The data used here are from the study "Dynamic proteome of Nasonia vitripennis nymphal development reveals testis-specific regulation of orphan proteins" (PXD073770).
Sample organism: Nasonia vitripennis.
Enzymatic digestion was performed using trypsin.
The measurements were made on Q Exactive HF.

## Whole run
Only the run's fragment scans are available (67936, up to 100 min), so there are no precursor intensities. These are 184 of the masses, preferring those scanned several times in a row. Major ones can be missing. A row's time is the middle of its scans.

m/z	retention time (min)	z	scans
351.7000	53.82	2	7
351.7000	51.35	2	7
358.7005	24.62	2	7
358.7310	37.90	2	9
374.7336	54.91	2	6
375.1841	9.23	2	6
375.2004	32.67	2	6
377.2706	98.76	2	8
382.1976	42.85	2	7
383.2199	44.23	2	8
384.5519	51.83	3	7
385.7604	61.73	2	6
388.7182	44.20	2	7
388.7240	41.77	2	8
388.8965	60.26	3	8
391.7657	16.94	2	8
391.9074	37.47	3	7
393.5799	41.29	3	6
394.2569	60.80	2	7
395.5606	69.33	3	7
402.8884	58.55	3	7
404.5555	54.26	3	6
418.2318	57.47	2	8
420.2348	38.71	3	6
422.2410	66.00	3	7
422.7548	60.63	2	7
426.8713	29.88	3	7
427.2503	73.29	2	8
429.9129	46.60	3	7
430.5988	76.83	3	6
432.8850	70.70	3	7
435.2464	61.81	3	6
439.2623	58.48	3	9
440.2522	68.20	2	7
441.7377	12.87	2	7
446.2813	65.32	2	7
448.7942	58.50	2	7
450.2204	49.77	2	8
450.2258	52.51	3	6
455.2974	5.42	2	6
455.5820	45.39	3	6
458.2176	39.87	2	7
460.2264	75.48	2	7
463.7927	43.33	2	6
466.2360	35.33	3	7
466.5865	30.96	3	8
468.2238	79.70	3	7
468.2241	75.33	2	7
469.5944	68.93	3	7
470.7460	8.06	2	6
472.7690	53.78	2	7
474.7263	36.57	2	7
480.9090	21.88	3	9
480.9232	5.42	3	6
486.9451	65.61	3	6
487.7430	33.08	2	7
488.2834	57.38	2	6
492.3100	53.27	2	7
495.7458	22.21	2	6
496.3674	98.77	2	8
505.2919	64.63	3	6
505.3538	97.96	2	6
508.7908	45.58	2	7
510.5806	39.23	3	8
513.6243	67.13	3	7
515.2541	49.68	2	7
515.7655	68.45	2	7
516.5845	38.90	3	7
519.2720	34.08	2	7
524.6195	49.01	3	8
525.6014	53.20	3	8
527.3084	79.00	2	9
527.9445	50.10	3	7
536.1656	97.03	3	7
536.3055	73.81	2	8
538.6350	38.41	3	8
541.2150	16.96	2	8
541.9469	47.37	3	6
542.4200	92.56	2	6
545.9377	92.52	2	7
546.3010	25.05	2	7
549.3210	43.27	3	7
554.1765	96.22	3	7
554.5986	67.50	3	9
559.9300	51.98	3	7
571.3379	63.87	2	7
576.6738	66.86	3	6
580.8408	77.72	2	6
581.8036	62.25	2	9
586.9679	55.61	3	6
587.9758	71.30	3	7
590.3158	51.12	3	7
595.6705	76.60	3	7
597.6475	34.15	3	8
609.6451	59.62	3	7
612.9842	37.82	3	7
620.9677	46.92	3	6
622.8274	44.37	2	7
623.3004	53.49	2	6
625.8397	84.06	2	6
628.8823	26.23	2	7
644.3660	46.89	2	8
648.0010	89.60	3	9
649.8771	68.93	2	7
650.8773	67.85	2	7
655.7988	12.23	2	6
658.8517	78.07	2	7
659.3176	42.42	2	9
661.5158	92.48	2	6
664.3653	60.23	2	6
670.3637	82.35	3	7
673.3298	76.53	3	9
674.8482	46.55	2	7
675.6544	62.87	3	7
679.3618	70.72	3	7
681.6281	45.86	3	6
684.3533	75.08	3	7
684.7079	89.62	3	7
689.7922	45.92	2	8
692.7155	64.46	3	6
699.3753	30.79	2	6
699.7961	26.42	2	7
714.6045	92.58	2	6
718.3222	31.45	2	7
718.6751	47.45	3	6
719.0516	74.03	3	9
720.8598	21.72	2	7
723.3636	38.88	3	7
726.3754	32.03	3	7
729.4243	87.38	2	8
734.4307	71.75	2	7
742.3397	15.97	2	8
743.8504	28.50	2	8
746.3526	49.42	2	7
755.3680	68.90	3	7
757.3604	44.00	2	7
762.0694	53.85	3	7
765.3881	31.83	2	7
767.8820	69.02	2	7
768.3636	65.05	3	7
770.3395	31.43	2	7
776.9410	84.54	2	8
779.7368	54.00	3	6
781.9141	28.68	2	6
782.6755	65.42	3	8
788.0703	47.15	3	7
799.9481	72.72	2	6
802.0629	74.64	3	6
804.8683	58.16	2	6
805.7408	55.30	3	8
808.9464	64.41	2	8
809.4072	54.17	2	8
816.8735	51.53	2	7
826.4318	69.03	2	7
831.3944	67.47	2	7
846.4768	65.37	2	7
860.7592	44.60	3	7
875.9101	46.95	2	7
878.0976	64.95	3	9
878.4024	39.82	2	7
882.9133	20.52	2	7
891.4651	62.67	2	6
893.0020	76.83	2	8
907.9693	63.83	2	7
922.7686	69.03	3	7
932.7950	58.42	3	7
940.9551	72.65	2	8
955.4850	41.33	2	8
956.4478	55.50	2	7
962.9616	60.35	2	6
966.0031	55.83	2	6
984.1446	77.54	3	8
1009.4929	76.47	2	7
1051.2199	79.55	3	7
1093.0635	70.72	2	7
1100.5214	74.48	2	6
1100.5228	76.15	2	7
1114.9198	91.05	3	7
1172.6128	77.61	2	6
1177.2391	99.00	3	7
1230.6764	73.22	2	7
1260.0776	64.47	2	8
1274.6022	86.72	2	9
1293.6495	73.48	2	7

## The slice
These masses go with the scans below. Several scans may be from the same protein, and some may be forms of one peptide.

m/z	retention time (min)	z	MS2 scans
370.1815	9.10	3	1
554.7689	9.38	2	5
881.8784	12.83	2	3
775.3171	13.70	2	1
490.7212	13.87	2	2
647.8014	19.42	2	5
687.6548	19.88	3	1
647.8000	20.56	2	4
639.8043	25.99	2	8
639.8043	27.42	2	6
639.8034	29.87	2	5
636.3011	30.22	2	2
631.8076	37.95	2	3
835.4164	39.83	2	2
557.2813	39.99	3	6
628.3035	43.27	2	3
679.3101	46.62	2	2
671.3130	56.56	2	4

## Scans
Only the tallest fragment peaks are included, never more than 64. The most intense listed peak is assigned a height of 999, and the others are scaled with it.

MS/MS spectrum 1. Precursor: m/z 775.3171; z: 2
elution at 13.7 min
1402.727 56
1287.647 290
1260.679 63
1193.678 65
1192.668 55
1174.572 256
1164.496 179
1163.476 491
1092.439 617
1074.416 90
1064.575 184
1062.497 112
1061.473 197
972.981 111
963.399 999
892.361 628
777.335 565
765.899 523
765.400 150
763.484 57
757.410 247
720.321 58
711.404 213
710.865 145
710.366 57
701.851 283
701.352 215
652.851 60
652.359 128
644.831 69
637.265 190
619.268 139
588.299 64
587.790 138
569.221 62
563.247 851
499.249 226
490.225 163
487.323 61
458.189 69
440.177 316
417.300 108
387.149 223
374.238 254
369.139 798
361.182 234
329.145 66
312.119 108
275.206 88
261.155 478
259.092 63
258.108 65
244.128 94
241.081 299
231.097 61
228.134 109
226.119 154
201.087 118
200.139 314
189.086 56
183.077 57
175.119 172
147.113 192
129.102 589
Marked peaks: 175.119 -> y1 | 361.182 -> y3 | 490.225 -> y4 | 619.268 -> y5 | 720.321 -> y6 | 777.335 -> y7 | 892.361 -> y8 | 963.399 -> y9 | 1092.439 -> y10 | 1163.476 -> y11 | 259.092 -> b2 | 387.149 -> b3 | 458.189 -> b4 | 637.265 -> y12-H2O²⁺ | 241.081 -> b2-H2O | 369.139 -> b3-H2O | 440.177 -> b4-H2O | 569.221 -> b5-H2O | 231.097 -> a2 | 183.077 -> int(AE-H2O) | 201.087 -> int(AE) | 258.108 -> int(EQ) | 329.145 -> int(EQA)
Candidates:
  EEQAEADGTEEGER [high]
From: Myosin heavy chain, muscle (A0A7M7QTN5)

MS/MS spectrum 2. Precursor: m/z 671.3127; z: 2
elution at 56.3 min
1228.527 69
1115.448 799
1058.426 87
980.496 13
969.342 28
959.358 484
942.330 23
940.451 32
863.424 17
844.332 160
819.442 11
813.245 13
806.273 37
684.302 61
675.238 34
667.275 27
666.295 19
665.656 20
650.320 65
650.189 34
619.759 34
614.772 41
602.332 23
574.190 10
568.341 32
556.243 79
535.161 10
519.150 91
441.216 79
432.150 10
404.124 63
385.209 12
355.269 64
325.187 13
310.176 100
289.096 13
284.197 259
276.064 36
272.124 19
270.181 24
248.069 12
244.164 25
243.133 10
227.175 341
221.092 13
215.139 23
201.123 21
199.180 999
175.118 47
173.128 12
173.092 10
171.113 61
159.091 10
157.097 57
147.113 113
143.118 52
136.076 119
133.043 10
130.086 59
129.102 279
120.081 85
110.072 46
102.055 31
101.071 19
Marked peaks: 147.113 -> y1 | 310.176 -> y2 | 441.216 -> y3 | 556.243 -> y4 | 684.302 -> y5 | 844.332 -> y6 | 959.358 -> y7 | 1058.426 -> y8 | 1115.448 -> y9 | 1228.527 -> y10 | 614.772 -> y10²⁺ | 227.175 -> b2 | 284.197 -> b3 | 129.102 -> y1-H2O | 130.086 -> y1-NH3 | 666.295 -> y5-H2O | 667.275 -> y5-NH3 | 942.330 -> y7-NH3 | 199.180 -> a2 | 143.118 -> int(LG-CO) | 157.097 -> int(GV) | 171.113 -> int(LG) | 248.069 -> int(DC[Carbamidomethyl]-CO) | 270.181 -> int(LGV) | 272.124 -> int(GVD) | 276.064 -> int(DC[Carbamidomethyl]) | 289.096 -> int(C[Carbamidomethyl]Q) | 385.209 -> int(LGVD) | 404.124 -> int(DC[Carbamidomethyl]Q) | 519.150 -> int(DC[Carbamidomethyl]QD) | 535.161 -> int(C[Carbamidomethyl]QDM) | 101.071 -> immonium Q | 133.043 -> immonium C(cam) | 136.076 -> immonium Y
Candidates:
  LLGVDC[Carbamidomethyl]QDMYK [high]
From: Myosin heavy chain, muscle (A0A7M7QTN5)

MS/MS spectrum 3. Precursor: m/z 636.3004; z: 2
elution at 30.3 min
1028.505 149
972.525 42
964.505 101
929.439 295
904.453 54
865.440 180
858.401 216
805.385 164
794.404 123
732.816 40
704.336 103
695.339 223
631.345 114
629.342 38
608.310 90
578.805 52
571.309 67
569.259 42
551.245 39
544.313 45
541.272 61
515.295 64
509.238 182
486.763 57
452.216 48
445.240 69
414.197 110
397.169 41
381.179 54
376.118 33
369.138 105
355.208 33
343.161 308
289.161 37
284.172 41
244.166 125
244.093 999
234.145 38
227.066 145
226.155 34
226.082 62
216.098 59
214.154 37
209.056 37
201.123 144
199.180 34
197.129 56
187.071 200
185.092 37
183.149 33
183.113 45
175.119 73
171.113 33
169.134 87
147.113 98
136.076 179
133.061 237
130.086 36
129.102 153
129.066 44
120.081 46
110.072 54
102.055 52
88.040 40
Marked peaks: 147.113 -> y1 | 234.145 -> y2 | 381.179 -> y3 | 452.216 -> y4 | 509.238 -> y5 | 608.310 -> y6 | 695.339 -> y7 | 858.401 -> y8 | 929.439 -> y9 | 1028.505 -> y10 | 244.093 -> b2 | 343.161 -> b3 | 414.197 -> b4 | 129.102 -> y1-H2O | 130.086 -> y1-NH3 | 445.240 -> y5-CH4SO | 631.345 -> y7-CH4SO | 794.404 -> y8-CH4SO | 865.440 -> y9-CH4SO | 964.505 -> y10-CH4SO | 226.082 -> b2-H2O | 227.066 -> b2-NH3 | 397.169 -> b4-NH3 | 88.040 -> a1 | 216.098 -> a2 | 129.066 -> int(GA) | 171.113 -> int(VA) | 136.076 -> immonium Y
Candidates:
  DQVAYSVGAM[Oxidation]SK [high]
From: Myosin heavy chain, muscle (A0A7M7QTN5)

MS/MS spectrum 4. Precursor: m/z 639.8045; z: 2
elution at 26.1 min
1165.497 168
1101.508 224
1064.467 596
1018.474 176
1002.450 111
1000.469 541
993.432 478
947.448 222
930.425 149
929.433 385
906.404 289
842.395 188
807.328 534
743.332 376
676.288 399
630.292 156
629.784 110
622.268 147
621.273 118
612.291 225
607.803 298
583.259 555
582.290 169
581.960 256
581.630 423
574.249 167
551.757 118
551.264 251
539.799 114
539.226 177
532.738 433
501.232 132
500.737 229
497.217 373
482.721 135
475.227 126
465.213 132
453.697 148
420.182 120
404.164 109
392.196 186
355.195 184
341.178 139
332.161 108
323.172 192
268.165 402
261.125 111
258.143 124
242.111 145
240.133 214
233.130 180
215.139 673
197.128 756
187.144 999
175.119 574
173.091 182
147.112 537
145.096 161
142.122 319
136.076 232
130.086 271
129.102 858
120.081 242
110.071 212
Marked peaks: 147.112 -> y1 | 392.196 -> y4 | 539.226 -> y5 | 676.288 -> y6 | 807.328 -> y7 | 404.164 -> y7²⁺ | 906.404 -> y8 | 453.697 -> y8²⁺ | 993.432 -> y9 | 497.217 -> y9²⁺ | 1064.467 -> y10 | 532.738 -> y10²⁺ | 1165.497 -> y11 | 583.259 -> y11²⁺ | 215.139 -> b2 | 501.232 -> b10²⁺ | 129.102 -> y1-H2O | 130.086 -> y1-NH3 | 261.125 -> y2-NH3 | 612.291 -> y6-CH4SO | 743.332 -> y7-CH4SO | 842.395 -> y8-CH4SO | 929.433 -> y9-CH4SO | 1000.469 -> y10-CH4SO | 500.737 -> y10-CH4SO²⁺ | 1101.508 -> y11-CH4SO | 551.264 -> y11-CH4SO²⁺ | 574.249 -> y11-H2O²⁺ | 197.128 -> b2-H2O | 268.165 -> b3-H2O | 355.195 -> b4-H2O | 187.144 -> a2 | 607.803 -> p-CH4SO²⁺ | 145.096 -> int(TA-CO) | 173.091 -> int(TA) | 240.133 -> int(ASV-H2O) | 258.143 -> int(ASV) | 110.071 -> immonium H
Candidates:
  ITASVMHM[Oxidation]GGMK [high]
From: Myosin heavy chain, muscle (A0A7M7QTN5)

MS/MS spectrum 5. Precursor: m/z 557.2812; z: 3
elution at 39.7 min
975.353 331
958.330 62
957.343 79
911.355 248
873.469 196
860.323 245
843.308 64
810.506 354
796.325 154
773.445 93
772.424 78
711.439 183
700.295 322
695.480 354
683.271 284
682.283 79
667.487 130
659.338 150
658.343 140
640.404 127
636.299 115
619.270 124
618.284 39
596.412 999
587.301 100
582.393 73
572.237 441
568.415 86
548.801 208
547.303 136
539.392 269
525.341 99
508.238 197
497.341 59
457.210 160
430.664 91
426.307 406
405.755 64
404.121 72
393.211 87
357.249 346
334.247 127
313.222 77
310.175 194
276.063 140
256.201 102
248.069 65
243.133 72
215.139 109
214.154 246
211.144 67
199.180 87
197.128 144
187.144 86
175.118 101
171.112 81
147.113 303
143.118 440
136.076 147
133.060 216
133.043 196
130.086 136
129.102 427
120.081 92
Marked peaks: 147.113 -> y1 | 310.175 -> y2 | 457.210 -> y3 | 572.237 -> y4 | 700.295 -> y5 | 860.323 -> y6 | 430.664 -> y6²⁺ | 975.353 -> y7 | 171.112 -> b2 | 313.222 -> b3 | 426.307 -> b4 | 539.392 -> b5 | 596.412 -> b6 | 695.480 -> b7 | 810.506 -> b8 | 405.755 -> b8²⁺ | 129.102 -> y1-H2O | 130.086 -> y1-NH3 | 393.211 -> y3-CH4SO | 508.238 -> y4-CH4SO | 636.299 -> y5-CH4SO | 682.283 -> y5-H2O | 683.271 -> y5-NH3 | 796.325 -> y6-CH4SO | 911.355 -> y7-CH4SO | 957.343 -> y7-H2O | 958.330 -> y7-NH3 | 143.118 -> a2 | 568.415 -> a6 | 667.487 -> a7 | 214.154 -> int(AK[Methyl]) | 248.069 -> int(DC[Carbamidomethyl]-CO) | 256.201 -> int(K[Methyl]L) | 276.063 -> int(DC[Carbamidomethyl]) | 404.121 -> int(DC[Carbamidomethyl]Q) | 133.043 -> immonium C(cam) | 136.076 -> immonium Y
Candidates:
  VAK[Methyl]LLGVDC[Carbamidomethyl]QDM[Oxidation]YK [fairly high]
From: Myosin heavy chain, muscle (A0A7M7QTN5)

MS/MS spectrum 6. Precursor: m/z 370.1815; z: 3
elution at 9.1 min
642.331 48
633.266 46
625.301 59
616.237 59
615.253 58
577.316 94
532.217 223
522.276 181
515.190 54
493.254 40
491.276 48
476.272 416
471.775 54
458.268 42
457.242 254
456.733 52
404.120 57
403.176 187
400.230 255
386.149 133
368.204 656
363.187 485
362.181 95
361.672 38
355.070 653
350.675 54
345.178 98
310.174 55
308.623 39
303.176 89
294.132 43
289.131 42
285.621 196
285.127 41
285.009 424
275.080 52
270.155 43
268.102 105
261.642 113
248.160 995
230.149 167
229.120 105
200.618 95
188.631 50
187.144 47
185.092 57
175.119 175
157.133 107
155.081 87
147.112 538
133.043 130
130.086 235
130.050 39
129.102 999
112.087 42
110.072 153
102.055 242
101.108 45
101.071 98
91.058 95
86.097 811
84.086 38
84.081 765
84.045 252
Marked peaks: 147.112 -> y1 | 248.160 -> y2 | 363.187 -> y3 | 476.272 -> y4 | 577.316 -> y5 | 289.131 -> b2 | 403.176 -> b3 | 532.217 -> b4 | 633.266 -> b5 | 129.102 -> y1-H2O | 130.086 -> y1-NH3 | 230.149 -> y2-H2O | 345.178 -> y3-H2O | 386.149 -> b3-NH3 | 515.190 -> b4-NH3 | 615.253 -> b5-H2O | 616.237 -> b5-NH3 | 308.623 -> b5-NH3²⁺ | 101.108 -> a1 | 404.120 -> int(C[Carbamidomethyl]NE) | 84.045 -> immonium E-H2O | 84.081 -> immonium K-NH3 | 86.097 -> immonium L/I | 102.055 -> immonium E | 133.043 -> immonium C(cam)
Candidates:
  KC[Carbamidomethyl]NETLDTK [high]
From: Myosin heavy chain, muscle (A0A7M7QTN5)

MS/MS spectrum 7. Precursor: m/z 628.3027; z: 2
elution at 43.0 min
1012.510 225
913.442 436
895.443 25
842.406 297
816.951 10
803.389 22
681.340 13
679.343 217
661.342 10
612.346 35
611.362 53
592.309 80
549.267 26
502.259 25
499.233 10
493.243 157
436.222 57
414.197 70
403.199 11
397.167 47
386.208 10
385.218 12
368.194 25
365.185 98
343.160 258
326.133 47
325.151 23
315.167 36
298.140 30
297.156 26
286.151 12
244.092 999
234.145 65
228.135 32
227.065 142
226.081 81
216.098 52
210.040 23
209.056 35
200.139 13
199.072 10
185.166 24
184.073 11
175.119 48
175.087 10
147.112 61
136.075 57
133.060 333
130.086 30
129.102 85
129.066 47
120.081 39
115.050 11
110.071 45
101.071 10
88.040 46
Compared with scan 3, the neutral mass is about 16.00 Da lighter. Shared peaks include scan 3's b2, b3, b4, y1 and y2. Moved by the same mass: that scan's y3 to 365.185, y4 to 436.222, y5 to 493.243, y6 to 592.309, y7 to 679.343.
Marked peaks: 147.112 -> y1 | 234.145 -> y2 | 365.185 -> y3 | 436.222 -> y4 | 493.243 -> y5 | 592.309 -> y6 | 679.343 -> y7 | 842.406 -> y8 | 913.442 -> y9 | 1012.510 -> y10 | 244.092 -> b2 | 343.160 -> b3 | 414.197 -> b4 | 129.102 -> y1-H2O | 130.086 -> y1-NH3 | 226.081 -> b2-H2O | 227.065 -> b2-NH3 | 325.151 -> b3-H2O | 326.133 -> b3-NH3 | 397.167 -> b4-NH3 | 88.040 -> a1 | 216.098 -> a2 | 315.167 -> a3 | 129.066 -> int(GA) | 200.139 -> int(QV-CO) | 228.135 -> int(QV) | 101.071 -> immonium Q | 136.075 -> immonium Y
Candidates:
  DQVAYSVGAMSK [high]
From: Myosin heavy chain, muscle (A0A7M7QTN5)

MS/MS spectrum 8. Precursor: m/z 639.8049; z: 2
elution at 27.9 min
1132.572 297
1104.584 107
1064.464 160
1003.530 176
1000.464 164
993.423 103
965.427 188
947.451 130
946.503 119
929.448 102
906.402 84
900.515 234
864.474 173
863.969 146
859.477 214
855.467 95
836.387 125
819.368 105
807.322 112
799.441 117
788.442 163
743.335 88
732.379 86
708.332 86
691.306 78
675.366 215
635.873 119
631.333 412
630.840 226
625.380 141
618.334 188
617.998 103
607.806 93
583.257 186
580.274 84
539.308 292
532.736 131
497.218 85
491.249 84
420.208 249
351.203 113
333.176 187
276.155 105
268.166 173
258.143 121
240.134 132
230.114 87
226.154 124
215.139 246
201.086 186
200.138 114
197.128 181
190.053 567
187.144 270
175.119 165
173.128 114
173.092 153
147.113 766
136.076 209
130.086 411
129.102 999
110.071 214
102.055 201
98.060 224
Marked peaks: 147.113 -> y1 | 807.322 -> y7 | 906.402 -> y8 | 993.423 -> y9 | 497.218 -> y9²⁺ | 1064.464 -> y10 | 532.736 -> y10²⁺ | 583.257 -> y11²⁺ | 215.139 -> b2 | 129.102 -> y1-H2O | 130.086 -> y1-NH3 | 743.335 -> y7-CH4SO | 1000.464 -> y10-CH4SO | 197.128 -> b2-H2O | 268.166 -> b3-H2O | 187.144 -> a2 | 607.806 -> p-CH4SO²⁺ | 240.134 -> int(ASV-H2O) | 258.143 -> int(ASV) | 110.071 -> immonium H
Candidates:
  ITASVM[Oxidation]HMGGMK [very low]
  ITASVMHM[Oxidation]GGMK [very low]
  ITASVMHMGGM[Oxidation]K [very low]
Localization is not certain.
From: Myosin heavy chain, muscle (A0A7M7QTN5), if the peptide is right

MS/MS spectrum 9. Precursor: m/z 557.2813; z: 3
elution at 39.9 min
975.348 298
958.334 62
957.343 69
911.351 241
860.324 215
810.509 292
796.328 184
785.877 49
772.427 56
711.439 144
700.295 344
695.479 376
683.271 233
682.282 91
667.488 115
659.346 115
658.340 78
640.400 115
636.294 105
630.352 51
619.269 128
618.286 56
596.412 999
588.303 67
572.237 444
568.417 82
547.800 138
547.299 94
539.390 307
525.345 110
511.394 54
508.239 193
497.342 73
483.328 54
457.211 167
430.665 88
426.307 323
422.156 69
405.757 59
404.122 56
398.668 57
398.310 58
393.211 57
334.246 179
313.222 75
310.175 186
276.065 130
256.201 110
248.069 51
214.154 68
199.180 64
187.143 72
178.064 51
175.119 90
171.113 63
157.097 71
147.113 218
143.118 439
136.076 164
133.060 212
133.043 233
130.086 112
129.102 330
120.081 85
The same precursor as scan 5 and at about the same time. The peaks in common include that scan's y1, y2, y3, y4, y5, y6, y6²⁺ and y7.
Marked peaks: 147.113 -> y1 | 310.175 -> y2 | 457.211 -> y3 | 572.237 -> y4 | 700.295 -> y5 | 860.324 -> y6 | 430.665 -> y6²⁺ | 975.348 -> y7 | 785.877 -> y13²⁺ | 171.113 -> b2 | 313.222 -> b3 | 426.307 -> b4 | 539.390 -> b5 | 596.412 -> b6 | 695.479 -> b7 | 810.509 -> b8 | 405.757 -> b8²⁺ | 129.102 -> y1-H2O | 130.086 -> y1-NH3 | 393.211 -> y3-CH4SO | 508.239 -> y4-CH4SO | 636.294 -> y5-CH4SO | 682.282 -> y5-H2O | 683.271 -> y5-NH3 | 796.328 -> y6-CH4SO | 398.668 -> y6-CH4SO²⁺ | 422.156 -> y6-NH3²⁺ | 911.351 -> y7-CH4SO | 957.343 -> y7-H2O | 958.334 -> y7-NH3 | 143.118 -> a2 | 398.310 -> a4 | 511.394 -> a5 | 568.417 -> a6 | 667.488 -> a7 | 157.097 -> int(GV) | 214.154 -> int(AK[Methyl]) | 248.069 -> int(DC[Carbamidomethyl]-CO) | 256.201 -> int(K[Methyl]L) | 276.065 -> int(DC[Carbamidomethyl]) | 404.122 -> int(DC[Carbamidomethyl]Q) | 133.043 -> immonium C(cam) | 136.076 -> immonium Y
Candidates:
  VAK[Methyl]LLGVDC[Carbamidomethyl]QDM[Oxidation]YK [fairly high]
From: Myosin heavy chain, muscle (A0A7M7QTN5)

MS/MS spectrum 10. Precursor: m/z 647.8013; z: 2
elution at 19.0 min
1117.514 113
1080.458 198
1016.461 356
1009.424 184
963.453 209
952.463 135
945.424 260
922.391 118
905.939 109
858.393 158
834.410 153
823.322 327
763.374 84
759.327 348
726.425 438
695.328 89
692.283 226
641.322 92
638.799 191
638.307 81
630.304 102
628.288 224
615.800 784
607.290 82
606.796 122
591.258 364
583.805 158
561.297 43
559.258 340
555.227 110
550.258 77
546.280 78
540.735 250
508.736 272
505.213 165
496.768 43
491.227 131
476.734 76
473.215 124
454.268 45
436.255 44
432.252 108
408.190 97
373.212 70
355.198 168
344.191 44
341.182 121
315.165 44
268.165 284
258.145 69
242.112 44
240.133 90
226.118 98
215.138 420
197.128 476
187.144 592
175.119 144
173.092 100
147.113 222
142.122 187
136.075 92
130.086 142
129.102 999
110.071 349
Against scan 4, the neutral mass is about 15.99 Da heavier. Shared peaks include that scan's b2 and y1. Moved by the same mass: scan 4's y4 to 408.190, y5 to 555.227, y6 to 692.283, y7 to 823.322, y8 to 922.391.
Marked peaks: 147.113 -> y1 | 408.190 -> y4 | 555.227 -> y5 | 692.283 -> y6 | 823.322 -> y7 | 922.391 -> y8 | 1009.424 -> y9 | 505.213 -> y9²⁺ | 1080.458 -> y10 | 540.735 -> y10²⁺ | 591.258 -> y11²⁺ | 215.138 -> b2 | 373.212 -> b4 | 129.102 -> y1-H2O | 130.086 -> y1-NH3 | 344.191 -> y4-CH4SO | 491.227 -> y5-CH4SO | 628.288 -> y6-CH4SO | 759.327 -> y7-CH4SO | 858.393 -> y8-CH4SO | 945.424 -> y9-CH4SO | 473.215 -> y9-CH4SO²⁺ | 1016.461 -> y10-CH4SO | 508.736 -> y10-CH4SO²⁺ | 1117.514 -> y11-CH4SO | 559.258 -> y11-CH4SO²⁺ | 197.128 -> b2-H2O | 268.165 -> b3-H2O | 355.198 -> b4-H2O | 454.268 -> b5-H2O | 187.144 -> a2 | 615.800 -> p-CH4SO²⁺ | 638.799 -> p-H2O²⁺ | 173.092 -> int(TA) | 240.133 -> int(ASV-H2O) | 258.145 -> int(ASV) | 110.071 -> immonium H
Candidates:
  ITASVMHM[Oxidation]GGM[Oxidation]K [high]
From: Myosin heavy chain, muscle (A0A7M7QTN5)

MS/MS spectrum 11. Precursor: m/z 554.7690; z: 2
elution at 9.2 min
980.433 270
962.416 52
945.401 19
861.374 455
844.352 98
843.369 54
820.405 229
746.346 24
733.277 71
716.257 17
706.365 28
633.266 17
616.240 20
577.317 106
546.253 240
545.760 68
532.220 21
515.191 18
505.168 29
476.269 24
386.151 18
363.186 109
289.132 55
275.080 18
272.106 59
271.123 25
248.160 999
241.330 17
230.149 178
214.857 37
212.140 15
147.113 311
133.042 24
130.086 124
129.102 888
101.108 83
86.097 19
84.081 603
The same neutral mass as scan 6, at another charge and at about the same time. Shared peaks include scan 6's b2, b4, b5, y1, y2, y3, y4 and y5.
Marked peaks: 147.113 -> y1 | 248.160 -> y2 | 363.186 -> y3 | 476.269 -> y4 | 577.317 -> y5 | 706.365 -> y6 | 820.405 -> y7 | 980.433 -> y8 | 289.132 -> b2 | 532.220 -> b4 | 633.266 -> b5 | 746.346 -> b6 | 861.374 -> b7 | 962.416 -> b8 | 129.102 -> y1-H2O | 130.086 -> y1-NH3 | 230.149 -> y2-H2O | 271.123 -> b2-H2O | 272.106 -> b2-NH3 | 386.151 -> b3-NH3 | 515.191 -> b4-NH3 | 616.240 -> b5-NH3 | 843.369 -> b7-H2O | 844.352 -> b7-NH3 | 945.401 -> b8-NH3 | 101.108 -> a1 | 545.760 -> p-H2O²⁺ | 546.253 -> p-NH3²⁺ | 275.080 -> int(C[Carbamidomethyl]N) | 505.168 -> int(C[Carbamidomethyl]NET) | 84.081 -> immonium K-NH3 | 86.097 -> immonium L/I | 133.042 -> immonium C(cam)
Candidates:
  KC[Carbamidomethyl]NETLDTK [high]
From: Myosin heavy chain, muscle (A0A7M7QTN5)

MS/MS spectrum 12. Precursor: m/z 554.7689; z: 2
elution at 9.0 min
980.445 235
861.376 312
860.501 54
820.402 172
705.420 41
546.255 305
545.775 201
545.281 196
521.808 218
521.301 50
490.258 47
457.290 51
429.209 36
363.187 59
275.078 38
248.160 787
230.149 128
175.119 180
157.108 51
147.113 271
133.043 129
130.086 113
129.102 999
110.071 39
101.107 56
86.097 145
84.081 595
The same precursor as scan 11 and at about the same time. The peaks in common include scan 11's b7, y1, y2, y3 and y7.
Marked peaks: 147.113 -> y1 | 248.160 -> y2 | 363.187 -> y3 | 820.402 -> y7 | 861.376 -> b7 | 129.102 -> y1-H2O | 130.086 -> y1-NH3 | 230.149 -> y2-H2O | 101.107 -> a1 | 546.255 -> p-NH3²⁺ | 275.078 -> int(C[Carbamidomethyl]N) | 84.081 -> immonium K-NH3 | 86.097 -> immonium L/I | 133.043 -> immonium C(cam)
Candidates:
  KC[Carbamidomethyl]NETLDTK [high]
From: Myosin heavy chain, muscle (A0A7M7QTN5)

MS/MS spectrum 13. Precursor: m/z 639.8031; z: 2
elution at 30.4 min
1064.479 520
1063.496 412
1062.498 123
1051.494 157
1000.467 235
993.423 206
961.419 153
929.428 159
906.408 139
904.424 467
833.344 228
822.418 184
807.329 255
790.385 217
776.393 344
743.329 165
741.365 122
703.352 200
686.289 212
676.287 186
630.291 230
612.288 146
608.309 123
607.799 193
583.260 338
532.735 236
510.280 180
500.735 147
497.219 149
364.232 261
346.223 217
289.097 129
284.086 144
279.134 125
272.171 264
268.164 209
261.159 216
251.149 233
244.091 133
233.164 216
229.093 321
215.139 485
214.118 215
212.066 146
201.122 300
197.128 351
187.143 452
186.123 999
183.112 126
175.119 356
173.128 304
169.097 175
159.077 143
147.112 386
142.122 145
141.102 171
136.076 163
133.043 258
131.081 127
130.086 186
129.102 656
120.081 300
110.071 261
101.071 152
Same precursor as scan 4, but 4 min later. The peaks in common include scan 4's y6, y7, y8, y9, y9²⁺, y10, y10²⁺ and y11²⁺.
Marked peaks: 147.112 -> y1 | 676.287 -> y6 | 807.329 -> y7 | 906.408 -> y8 | 993.423 -> y9 | 497.219 -> y9²⁺ | 1064.479 -> y10 | 532.735 -> y10²⁺ | 583.260 -> y11²⁺ | 215.139 -> b2 | 129.102 -> y1-H2O | 130.086 -> y1-NH3 | 612.288 -> y6-CH4SO | 743.329 -> y7-CH4SO | 929.428 -> y9-CH4SO | 1000.467 -> y10-CH4SO | 500.735 -> y10-CH4SO²⁺ | 197.128 -> b2-H2O | 268.164 -> b3-H2O | 187.143 -> a2 | 607.799 -> p-CH4SO²⁺ | 110.071 -> immonium H
Candidates:
  ITASVMHM[Oxidation]GGMK [medium]
  ITASVMHMGGM[Oxidation]K [very low]
Localization is not certain.
From: Myosin heavy chain, muscle (A0A7M7QTN5)

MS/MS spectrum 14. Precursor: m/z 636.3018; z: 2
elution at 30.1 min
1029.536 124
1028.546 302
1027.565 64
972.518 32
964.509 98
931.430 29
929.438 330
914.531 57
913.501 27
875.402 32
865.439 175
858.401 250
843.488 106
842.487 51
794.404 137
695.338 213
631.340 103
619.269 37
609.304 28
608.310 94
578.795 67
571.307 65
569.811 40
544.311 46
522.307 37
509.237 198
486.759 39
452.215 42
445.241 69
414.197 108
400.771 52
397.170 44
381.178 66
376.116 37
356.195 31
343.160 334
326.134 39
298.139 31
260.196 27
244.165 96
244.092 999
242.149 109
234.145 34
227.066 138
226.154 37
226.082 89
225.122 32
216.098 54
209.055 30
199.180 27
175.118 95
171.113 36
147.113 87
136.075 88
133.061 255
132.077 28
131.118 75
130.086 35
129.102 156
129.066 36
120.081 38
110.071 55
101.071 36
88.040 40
The same precursor as scan 3 and at about the same time. The peaks in common include scan 3's y2, y3, y4, y5, y6, y7, y8 and y9.
Marked peaks: 147.113 -> y1 | 234.145 -> y2 | 381.178 -> y3 | 452.215 -> y4 | 509.237 -> y5 | 608.310 -> y6 | 695.338 -> y7 | 858.401 -> y8 | 929.438 -> y9 | 244.092 -> b2 | 343.160 -> b3 | 414.197 -> b4 | 129.102 -> y1-H2O | 130.086 -> y1-NH3 | 445.241 -> y5-CH4SO | 544.311 -> y6-CH4SO | 631.340 -> y7-CH4SO | 794.404 -> y8-CH4SO | 865.439 -> y9-CH4SO | 964.509 -> y10-CH4SO | 226.082 -> b2-H2O | 227.066 -> b2-NH3 | 326.134 -> b3-NH3 | 397.170 -> b4-NH3 | 88.040 -> a1 | 216.098 -> a2 | 129.066 -> int(GA) | 171.113 -> int(VA) | 101.071 -> immonium Q | 136.075 -> immonium Y
Candidates:
  DQVAYSVGAM[Oxidation]SK [high]
From: Myosin heavy chain, muscle (A0A7M7QTN5)

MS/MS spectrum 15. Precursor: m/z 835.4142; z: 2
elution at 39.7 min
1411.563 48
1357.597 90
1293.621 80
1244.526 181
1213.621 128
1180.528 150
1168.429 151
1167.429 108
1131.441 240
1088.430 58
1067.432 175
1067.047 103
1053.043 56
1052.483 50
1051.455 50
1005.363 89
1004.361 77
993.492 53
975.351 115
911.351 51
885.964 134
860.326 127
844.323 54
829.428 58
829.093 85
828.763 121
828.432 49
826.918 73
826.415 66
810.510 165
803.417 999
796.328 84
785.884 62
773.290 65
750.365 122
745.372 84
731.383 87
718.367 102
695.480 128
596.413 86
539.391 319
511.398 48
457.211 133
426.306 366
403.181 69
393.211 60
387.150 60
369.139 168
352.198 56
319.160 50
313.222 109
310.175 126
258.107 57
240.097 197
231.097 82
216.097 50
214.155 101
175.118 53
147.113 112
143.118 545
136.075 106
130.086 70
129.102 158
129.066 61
The same neutral mass as scan 5, at another charge and at about the same time. The peaks in common include scan 5's b6, b7, b8, y1, y2, y3, y6 and y7.
Marked peaks: 147.113 -> y1 | 310.175 -> y2 | 457.211 -> y3 | 860.326 -> y6 | 975.351 -> y7 | 1131.441 -> y9 | 1244.526 -> y10 | 750.365 -> y12²⁺ | 785.884 -> y13²⁺ | 313.222 -> b3 | 426.306 -> b4 | 539.391 -> b5 | 596.413 -> b6 | 695.480 -> b7 | 810.510 -> b8 | 1213.621 -> b11 | 129.102 -> y1-H2O | 130.086 -> y1-NH3 | 393.211 -> y3-CH4SO | 796.328 -> y6-CH4SO | 911.351 -> y7-CH4SO | 1180.528 -> y10-CH4SO | 718.367 -> y12-CH4SO²⁺ | 143.118 -> a2 | 511.398 -> a5 | 803.417 -> p-CH4SO²⁺ | 826.415 -> p-H2O²⁺ | 214.155 -> int(AK[Methyl]) | 136.075 -> immonium Y | 826.918 -> p-H2O²⁺ iso1
Candidates:
  VAK[Methyl]LLGVDC[Carbamidomethyl]QDM[Oxidation]YK [fairly high]
From: Myosin heavy chain, muscle (A0A7M7QTN5)

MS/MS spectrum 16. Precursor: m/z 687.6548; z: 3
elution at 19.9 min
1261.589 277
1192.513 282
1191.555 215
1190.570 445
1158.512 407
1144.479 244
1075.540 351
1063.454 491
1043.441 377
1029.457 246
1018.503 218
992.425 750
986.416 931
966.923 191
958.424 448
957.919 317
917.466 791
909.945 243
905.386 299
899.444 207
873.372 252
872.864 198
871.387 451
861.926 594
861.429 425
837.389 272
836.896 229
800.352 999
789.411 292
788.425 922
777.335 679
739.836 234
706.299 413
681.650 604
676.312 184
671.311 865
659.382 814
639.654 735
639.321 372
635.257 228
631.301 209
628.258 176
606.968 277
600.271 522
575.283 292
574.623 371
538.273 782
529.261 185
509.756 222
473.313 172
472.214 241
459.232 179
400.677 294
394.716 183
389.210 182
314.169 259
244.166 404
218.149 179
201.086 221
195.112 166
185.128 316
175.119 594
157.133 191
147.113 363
Marked peaks: 147.113 -> y1 | 218.149 -> y2 | 473.313 -> y4 | 659.382 -> y6 | 788.425 -> y7 | 394.716 -> y7²⁺ | 917.466 -> y8 | 459.232 -> y8²⁺ | 1018.503 -> y9 | 509.756 -> y9²⁺ | 1075.540 -> y10 | 538.273 -> y10²⁺ | 1190.570 -> y11 | 1261.589 -> y12 | 631.301 -> y12²⁺ | 472.214 -> b4 | 600.271 -> b5 | 671.311 -> b6 | 800.352 -> b7 | 400.677 -> b7²⁺ | 871.387 -> b8 | 986.416 -> b9 | 1043.441 -> b10 | 1144.479 -> b11 | 872.864 -> b16²⁺ | 957.919 -> b18²⁺ | 899.444 -> y8-H2O | 529.261 -> y10-H2O²⁺ | 628.258 -> b12-H2O²⁺ | 958.424 -> a9 | 681.650 -> p-H2O³⁺ | 201.086 -> int(AE) | 873.372 -> b16²⁺ iso1
Candidates:
  GREEQAEADGTEEGERVAK [high]
From: Myosin heavy chain, muscle (A0A7M7QTN5)

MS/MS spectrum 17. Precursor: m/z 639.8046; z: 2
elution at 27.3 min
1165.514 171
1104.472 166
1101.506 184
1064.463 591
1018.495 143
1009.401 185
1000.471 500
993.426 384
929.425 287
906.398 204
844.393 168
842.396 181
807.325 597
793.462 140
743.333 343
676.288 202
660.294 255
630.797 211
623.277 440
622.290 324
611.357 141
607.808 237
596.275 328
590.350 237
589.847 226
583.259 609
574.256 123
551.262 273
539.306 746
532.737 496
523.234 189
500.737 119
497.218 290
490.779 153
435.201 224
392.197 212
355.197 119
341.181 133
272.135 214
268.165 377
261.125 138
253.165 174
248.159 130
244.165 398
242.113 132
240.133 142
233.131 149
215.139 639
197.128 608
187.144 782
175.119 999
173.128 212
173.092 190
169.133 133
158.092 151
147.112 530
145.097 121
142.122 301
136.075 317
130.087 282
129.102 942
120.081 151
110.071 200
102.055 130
Same precursor as scan 4. A modification may sit on another residue here, which would move the fragments between the two sites. Shared peaks include scan 4's y7, y8, y9, y9²⁺, y10, y10²⁺, y11 and y11²⁺.
Marked peaks: 147.112 -> y1 | 392.197 -> y4 | 523.234 -> y5 | 660.294 -> y6 | 807.325 -> y7 | 906.398 -> y8 | 993.426 -> y9 | 497.218 -> y9²⁺ | 1064.463 -> y10 | 532.737 -> y10²⁺ | 1165.514 -> y11 | 583.259 -> y11²⁺ | 215.139 -> b2 | 129.102 -> y1-H2O | 130.087 -> y1-NH3 | 261.125 -> y2-NH3 | 743.333 -> y7-CH4SO | 842.396 -> y8-CH4SO | 929.425 -> y9-CH4SO | 1000.471 -> y10-CH4SO | 500.737 -> y10-CH4SO²⁺ | 551.262 -> y11-CH4SO²⁺ | 574.256 -> y11-H2O²⁺ | 197.128 -> b2-H2O | 268.165 -> b3-H2O | 355.197 -> b4-H2O | 435.201 -> b8-H2O²⁺ | 187.144 -> a2 | 607.808 -> p-CH4SO²⁺ | 630.797 -> p-H2O²⁺ | 145.097 -> int(TA-CO) | 173.092 -> int(TA) | 110.071 -> immonium H
Candidates:
  ITASVM[Oxidation]HMGGMK [fairly high]
  ITASVMHM[Oxidation]GGMK [very low]
Localization is not certain.
From: Myosin heavy chain, muscle (A0A7M7QTN5)

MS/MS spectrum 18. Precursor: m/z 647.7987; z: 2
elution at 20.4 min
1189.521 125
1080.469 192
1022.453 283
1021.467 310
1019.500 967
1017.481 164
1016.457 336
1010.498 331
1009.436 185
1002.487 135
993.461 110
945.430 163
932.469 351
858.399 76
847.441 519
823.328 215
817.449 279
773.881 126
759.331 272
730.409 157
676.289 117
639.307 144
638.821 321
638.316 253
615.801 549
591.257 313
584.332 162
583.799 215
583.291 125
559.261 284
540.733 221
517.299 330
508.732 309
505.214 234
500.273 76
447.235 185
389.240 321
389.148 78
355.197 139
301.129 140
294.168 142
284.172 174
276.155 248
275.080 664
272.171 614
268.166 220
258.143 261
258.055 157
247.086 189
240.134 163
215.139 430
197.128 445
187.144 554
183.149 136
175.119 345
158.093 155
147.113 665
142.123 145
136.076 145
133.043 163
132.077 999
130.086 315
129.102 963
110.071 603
The same precursor as scan 10. A modification may sit on another residue here, which would move the fragments between the two sites. Shared peaks include scan 10's b2, y1, y7, y9, y9²⁺, y10, y10²⁺ and y11²⁺.
Marked peaks: 147.113 -> y1 | 676.289 -> y6 | 823.328 -> y7 | 1009.436 -> y9 | 505.214 -> y9²⁺ | 1080.469 -> y10 | 540.733 -> y10²⁺ | 591.257 -> y11²⁺ | 215.139 -> b2 | 129.102 -> y1-H2O | 130.086 -> y1-NH3 | 759.331 -> y7-CH4SO | 858.399 -> y8-CH4SO | 945.430 -> y9-CH4SO | 1016.457 -> y10-CH4SO | 508.732 -> y10-CH4SO²⁺ | 559.261 -> y11-CH4SO²⁺ | 197.128 -> b2-H2O | 268.166 -> b3-H2O | 355.197 -> b4-H2O | 187.144 -> a2 | 615.801 -> p-CH4SO²⁺ | 240.134 -> int(ASV-H2O) | 258.143 -> int(ASV) | 110.071 -> immonium H
Candidates:
  ITASVM[Oxidation]HM[Oxidation]GGMK [medium]
  ITASVM[Oxidation]HMGGM[Oxidation]K [very low]
  NC[Carbamidomethyl]SDSNVQLEK picked at isotope +1 [very low]
From: Myosin heavy chain, muscle (A0A7M7QTN5)

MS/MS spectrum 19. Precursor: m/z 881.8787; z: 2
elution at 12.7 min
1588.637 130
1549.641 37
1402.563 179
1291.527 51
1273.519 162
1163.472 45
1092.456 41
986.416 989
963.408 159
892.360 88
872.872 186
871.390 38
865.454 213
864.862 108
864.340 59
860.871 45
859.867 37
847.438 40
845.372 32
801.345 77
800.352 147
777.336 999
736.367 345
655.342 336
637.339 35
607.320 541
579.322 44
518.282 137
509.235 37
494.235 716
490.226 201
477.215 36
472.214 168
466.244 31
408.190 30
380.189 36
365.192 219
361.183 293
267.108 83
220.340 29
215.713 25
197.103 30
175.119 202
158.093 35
Against scan 1, the neutral mass is about 213.12 Da heavier. The peaks in common include scan 1's y1, y3, y4, y7, y8, y9, y10 and y11. Shifted by that mass: that scan's b2 to 472.214 (b4 here).
Marked peaks: 175.119 -> y1 | 361.183 -> y3 | 490.226 -> y4 | 777.336 -> y7 | 892.360 -> y8 | 963.408 -> y9 | 1092.456 -> y10 | 1163.472 -> y11 | 1291.527 -> y12 | 1549.641 -> y14 | 472.214 -> b4 | 800.352 -> b7 | 871.390 -> b8 | 986.416 -> b9 | 1273.519 -> b12 | 1402.563 -> b13 | 1588.637 -> b15 | 158.093 -> y1-NH3 | 197.103 -> b2-NH3 | 872.872 -> p-H2O²⁺
Candidates:
  GREEQAEADGTEEGER [high]
From: Myosin heavy chain, muscle (A0A7M7QTN5)

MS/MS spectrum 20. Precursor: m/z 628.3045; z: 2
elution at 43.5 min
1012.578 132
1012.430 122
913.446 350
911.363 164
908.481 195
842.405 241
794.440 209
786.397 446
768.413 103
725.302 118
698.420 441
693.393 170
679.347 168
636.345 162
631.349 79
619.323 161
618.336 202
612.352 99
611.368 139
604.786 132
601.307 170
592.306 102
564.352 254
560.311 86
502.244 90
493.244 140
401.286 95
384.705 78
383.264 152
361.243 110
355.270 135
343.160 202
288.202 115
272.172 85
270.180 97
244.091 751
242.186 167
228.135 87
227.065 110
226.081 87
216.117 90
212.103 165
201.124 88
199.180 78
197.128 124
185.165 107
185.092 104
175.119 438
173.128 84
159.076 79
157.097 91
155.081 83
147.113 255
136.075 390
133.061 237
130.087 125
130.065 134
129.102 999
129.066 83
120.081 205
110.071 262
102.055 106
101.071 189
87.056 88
The same precursor as scan 7 and at about the same time. Recurring here: scan 7's b2, b3, y1, y5, y6, y7, y8 and y9.
Marked peaks: 147.113 -> y1 | 493.244 -> y5 | 592.306 -> y6 | 679.347 -> y7 | 842.405 -> y8 | 913.446 -> y9 | 244.091 -> b2 | 343.160 -> b3 | 129.102 -> y1-H2O | 130.087 -> y1-NH3 | 226.081 -> b2-H2O | 227.065 -> b2-NH3 | 228.135 -> int(VGA) | 101.071 -> immonium Q | 136.075 -> immonium Y
Candidates:
  DQVAYSVGAMSK [high]
From: Myosin heavy chain, muscle (A0A7M7QTN5)
Likely interfering peptide: QALHSVPNQNTEYILR, 3+, precursor 628.33. Ions: 175.119 -> y1 | 288.202 -> y2 | 401.286 -> y3 | 564.352 -> y4 | 636.345 -> b6 | 693.393 -> y5 | 794.440 -> y6 | 908.481 -> y7

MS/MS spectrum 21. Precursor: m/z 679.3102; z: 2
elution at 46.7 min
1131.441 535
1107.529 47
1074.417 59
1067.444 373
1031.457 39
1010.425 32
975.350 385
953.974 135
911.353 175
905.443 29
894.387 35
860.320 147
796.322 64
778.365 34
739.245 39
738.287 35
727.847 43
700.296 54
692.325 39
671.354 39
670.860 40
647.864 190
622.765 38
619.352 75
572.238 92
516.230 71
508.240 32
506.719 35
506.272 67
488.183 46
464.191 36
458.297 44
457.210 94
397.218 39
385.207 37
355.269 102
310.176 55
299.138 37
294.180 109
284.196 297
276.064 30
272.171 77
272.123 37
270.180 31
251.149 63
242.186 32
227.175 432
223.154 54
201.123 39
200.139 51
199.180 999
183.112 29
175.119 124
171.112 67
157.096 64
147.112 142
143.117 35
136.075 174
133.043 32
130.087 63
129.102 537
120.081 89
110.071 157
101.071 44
Against scan 2, this peptide measures about 16.00 Da heavier. Shared peaks include that scan's b2, b3, y1 and y2. Shifted by that mass: scan 2's y3 to 457.210, y4 to 572.238, y5 to 700.296, y6 to 860.320, y7 to 975.350.
Marked peaks: 147.112 -> y1 | 310.176 -> y2 | 457.210 -> y3 | 572.238 -> y4 | 700.296 -> y5 | 860.320 -> y6 | 975.350 -> y7 | 488.183 -> y7²⁺ | 1074.417 -> y8 | 1131.441 -> y9 | 622.765 -> y10²⁺ | 227.175 -> b2 | 284.196 -> b3 | 129.102 -> y1-H2O | 130.087 -> y1-NH3 | 508.240 -> y4-CH4SO | 796.322 -> y6-CH4SO | 911.353 -> y7-CH4SO | 1010.425 -> y8-CH4SO | 1067.444 -> y9-CH4SO | 199.180 -> a2 | 143.117 -> int(LG-CO) | 157.096 -> int(GV) | 171.112 -> int(LG) | 270.180 -> int(LGV) | 272.123 -> int(GVD) | 276.064 -> int(DC[Carbamidomethyl]) | 385.207 -> int(LGVD) | 101.071 -> immonium Q | 133.043 -> immonium C(cam) | 136.075 -> immonium Y
Candidates:
  LLGVDC[Carbamidomethyl]QDM[Oxidation]YK [high]
From: Myosin heavy chain, muscle (A0A7M7QTN5)

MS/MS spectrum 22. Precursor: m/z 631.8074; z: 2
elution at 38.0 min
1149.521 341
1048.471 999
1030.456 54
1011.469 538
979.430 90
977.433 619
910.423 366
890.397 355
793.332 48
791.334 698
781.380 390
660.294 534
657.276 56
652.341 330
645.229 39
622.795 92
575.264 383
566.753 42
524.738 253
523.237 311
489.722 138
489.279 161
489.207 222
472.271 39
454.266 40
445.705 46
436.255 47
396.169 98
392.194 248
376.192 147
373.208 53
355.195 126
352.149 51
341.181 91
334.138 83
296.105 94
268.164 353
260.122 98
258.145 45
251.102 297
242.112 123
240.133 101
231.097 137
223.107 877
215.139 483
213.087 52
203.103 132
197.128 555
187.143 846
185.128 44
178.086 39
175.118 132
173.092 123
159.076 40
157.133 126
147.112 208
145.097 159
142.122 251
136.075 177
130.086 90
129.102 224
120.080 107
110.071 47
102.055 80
Relative to scan 4, the neutral mass is about 15.99 Da lighter. Recurring here: scan 4's b2, y1 and y4. Moved by the same mass, divided by the ion's charge: that scan's y5 to 523.237, y6 to 660.294, y7 to 791.334, y7²⁺ to 396.169, y8 to 890.397.
Marked peaks: 147.112 -> y1 | 392.194 -> y4 | 523.237 -> y5 | 660.294 -> y6 | 791.334 -> y7 | 396.169 -> y7²⁺ | 890.397 -> y8 | 445.705 -> y8²⁺ | 977.433 -> y9 | 1048.471 -> y10 | 524.738 -> y10²⁺ | 1149.521 -> y11 | 575.264 -> y11²⁺ | 215.139 -> b2 | 373.208 -> b4 | 472.271 -> b5 | 129.102 -> y1-H2O | 130.086 -> y1-NH3 | 1030.456 -> y10-H2O | 566.753 -> y11-NH3²⁺ | 197.128 -> b2-H2O | 268.164 -> b3-H2O | 355.195 -> b4-H2O | 454.266 -> b5-H2O | 910.423 -> b9-H2O | 187.143 -> a2 | 622.795 -> p-H2O²⁺ | 145.097 -> int(TA-CO) | 159.076 -> int(AS) | 173.092 -> int(TA) | 240.133 -> int(ASV-H2O) | 242.112 -> int(TAS-H2O) | 258.145 -> int(ASV) | 260.122 -> int(TAS) | 110.071 -> immonium H
Candidates:
  ITASVMHMGGMK [high]
From: Myosin heavy chain, muscle (A0A7M7QTN5)

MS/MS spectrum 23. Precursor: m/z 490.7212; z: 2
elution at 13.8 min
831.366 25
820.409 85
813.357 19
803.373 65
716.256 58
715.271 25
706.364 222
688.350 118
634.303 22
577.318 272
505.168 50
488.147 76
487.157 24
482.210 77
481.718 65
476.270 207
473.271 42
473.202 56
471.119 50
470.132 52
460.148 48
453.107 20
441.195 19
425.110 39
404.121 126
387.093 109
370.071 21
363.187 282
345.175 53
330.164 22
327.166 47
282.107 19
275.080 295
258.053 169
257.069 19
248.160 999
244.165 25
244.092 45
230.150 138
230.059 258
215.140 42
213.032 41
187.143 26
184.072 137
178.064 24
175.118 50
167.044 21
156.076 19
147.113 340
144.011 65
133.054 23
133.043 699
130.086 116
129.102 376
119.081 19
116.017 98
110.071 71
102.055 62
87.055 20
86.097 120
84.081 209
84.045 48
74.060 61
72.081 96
Against scan 6, the neutral mass is about 128.09 Da lighter. The peaks in common include scan 6's y1, y2, y3, y4 and y5. Moved by the same mass: scan 6's b3 to 275.080 (b2 here), b4 to 404.121 (b3 here), b5 to 505.168 (b4 here).
Marked peaks: 147.113 -> y1 | 248.160 -> y2 | 363.187 -> y3 | 476.270 -> y4 | 577.318 -> y5 | 706.364 -> y6 | 820.409 -> y7 | 275.080 -> b2 | 404.121 -> b3 | 505.168 -> b4 | 129.102 -> y1-H2O | 130.086 -> y1-NH3 | 230.150 -> y2-H2O | 345.175 -> y3-H2O | 688.350 -> y6-H2O | 803.373 -> y7-NH3 | 257.069 -> b2-H2O | 258.053 -> b2-NH3 | 387.093 -> b3-NH3 | 487.157 -> b4-H2O | 488.147 -> b4-NH3 | 715.271 -> b6-H2O | 716.256 -> b6-NH3 | 133.043 -> a1 | 481.718 -> p-H2O²⁺ | 482.210 -> p-NH3²⁺ | 187.143 -> int(TL-CO) | 215.140 -> int(TL) | 244.092 -> int(NE) | 330.164 -> int(TLD) | 74.060 -> immonium T | 84.045 -> immonium E-H2O | 84.081 -> immonium K-NH3 | 86.097 -> immonium L/I | 87.055 -> immonium N | 102.055 -> immonium E
Candidates:
  C[Carbamidomethyl]NETLDTK [high]
From: Myosin heavy chain, muscle (A0A7M7QTN5)

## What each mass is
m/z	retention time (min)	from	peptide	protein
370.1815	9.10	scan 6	KC[Carbamidomethyl]NETLDTK	Myosin heavy chain, muscle (A0A7M7QTN5)
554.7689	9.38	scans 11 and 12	KC[Carbamidomethyl]NETLDTK	Myosin heavy chain, muscle (A0A7M7QTN5)
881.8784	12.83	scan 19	GREEQAEADGTEEGER	Myosin heavy chain, muscle (A0A7M7QTN5)
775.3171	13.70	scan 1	EEQAEADGTEEGER	Myosin heavy chain, muscle (A0A7M7QTN5)
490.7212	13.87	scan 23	C[Carbamidomethyl]NETLDTK	Myosin heavy chain, muscle (A0A7M7QTN5)
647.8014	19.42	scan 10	ITASVMHM[Oxidation]GGM[Oxidation]K	Myosin heavy chain, muscle (A0A7M7QTN5)
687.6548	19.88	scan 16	GREEQAEADGTEEGERVAK	Myosin heavy chain, muscle (A0A7M7QTN5)
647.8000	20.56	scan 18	ITASVM[Oxidation]HM[Oxidation]GGMK (modification uncertain)	Myosin heavy chain, muscle (A0A7M7QTN5)
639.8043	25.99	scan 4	ITASVMHM[Oxidation]GGMK	Myosin heavy chain, muscle (A0A7M7QTN5)
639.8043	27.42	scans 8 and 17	ITASVM[Oxidation]HMGGMK (site uncertain)	Myosin heavy chain, muscle (A0A7M7QTN5)
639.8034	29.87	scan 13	ITASVMHM[Oxidation]GGMK (site uncertain)	Myosin heavy chain, muscle (A0A7M7QTN5)
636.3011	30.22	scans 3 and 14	DQVAYSVGAM[Oxidation]SK	Myosin heavy chain, muscle (A0A7M7QTN5)
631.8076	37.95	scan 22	ITASVMHMGGMK	Myosin heavy chain, muscle (A0A7M7QTN5)
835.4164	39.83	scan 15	VAK[Methyl]LLGVDC[Carbamidomethyl]QDM[Oxidation]YK	Myosin heavy chain, muscle (A0A7M7QTN5)
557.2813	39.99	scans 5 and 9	VAK[Methyl]LLGVDC[Carbamidomethyl]QDM[Oxidation]YK	Myosin heavy chain, muscle (A0A7M7QTN5)
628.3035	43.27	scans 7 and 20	DQVAYSVGAMSK	Myosin heavy chain, muscle (A0A7M7QTN5)
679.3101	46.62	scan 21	LLGVDC[Carbamidomethyl]QDM[Oxidation]YK	Myosin heavy chain, muscle (A0A7M7QTN5)
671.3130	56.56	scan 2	LLGVDC[Carbamidomethyl]QDMYK	Myosin heavy chain, muscle (A0A7M7QTN5)

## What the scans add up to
- Scans 1, 2, 3, 4, 5, 6, 7, 9, 10, 11, 12, 13, 14, 15, 16, 17, 18, 19, 20, 21, 22 and 23: 9 peptides of Myosin heavy chain, muscle (A0A7M7QTN5). These scans cover residues 352-363, 368-397, 418-429 and 442-450 of its 1965 residues. Scan 8 may belong here too.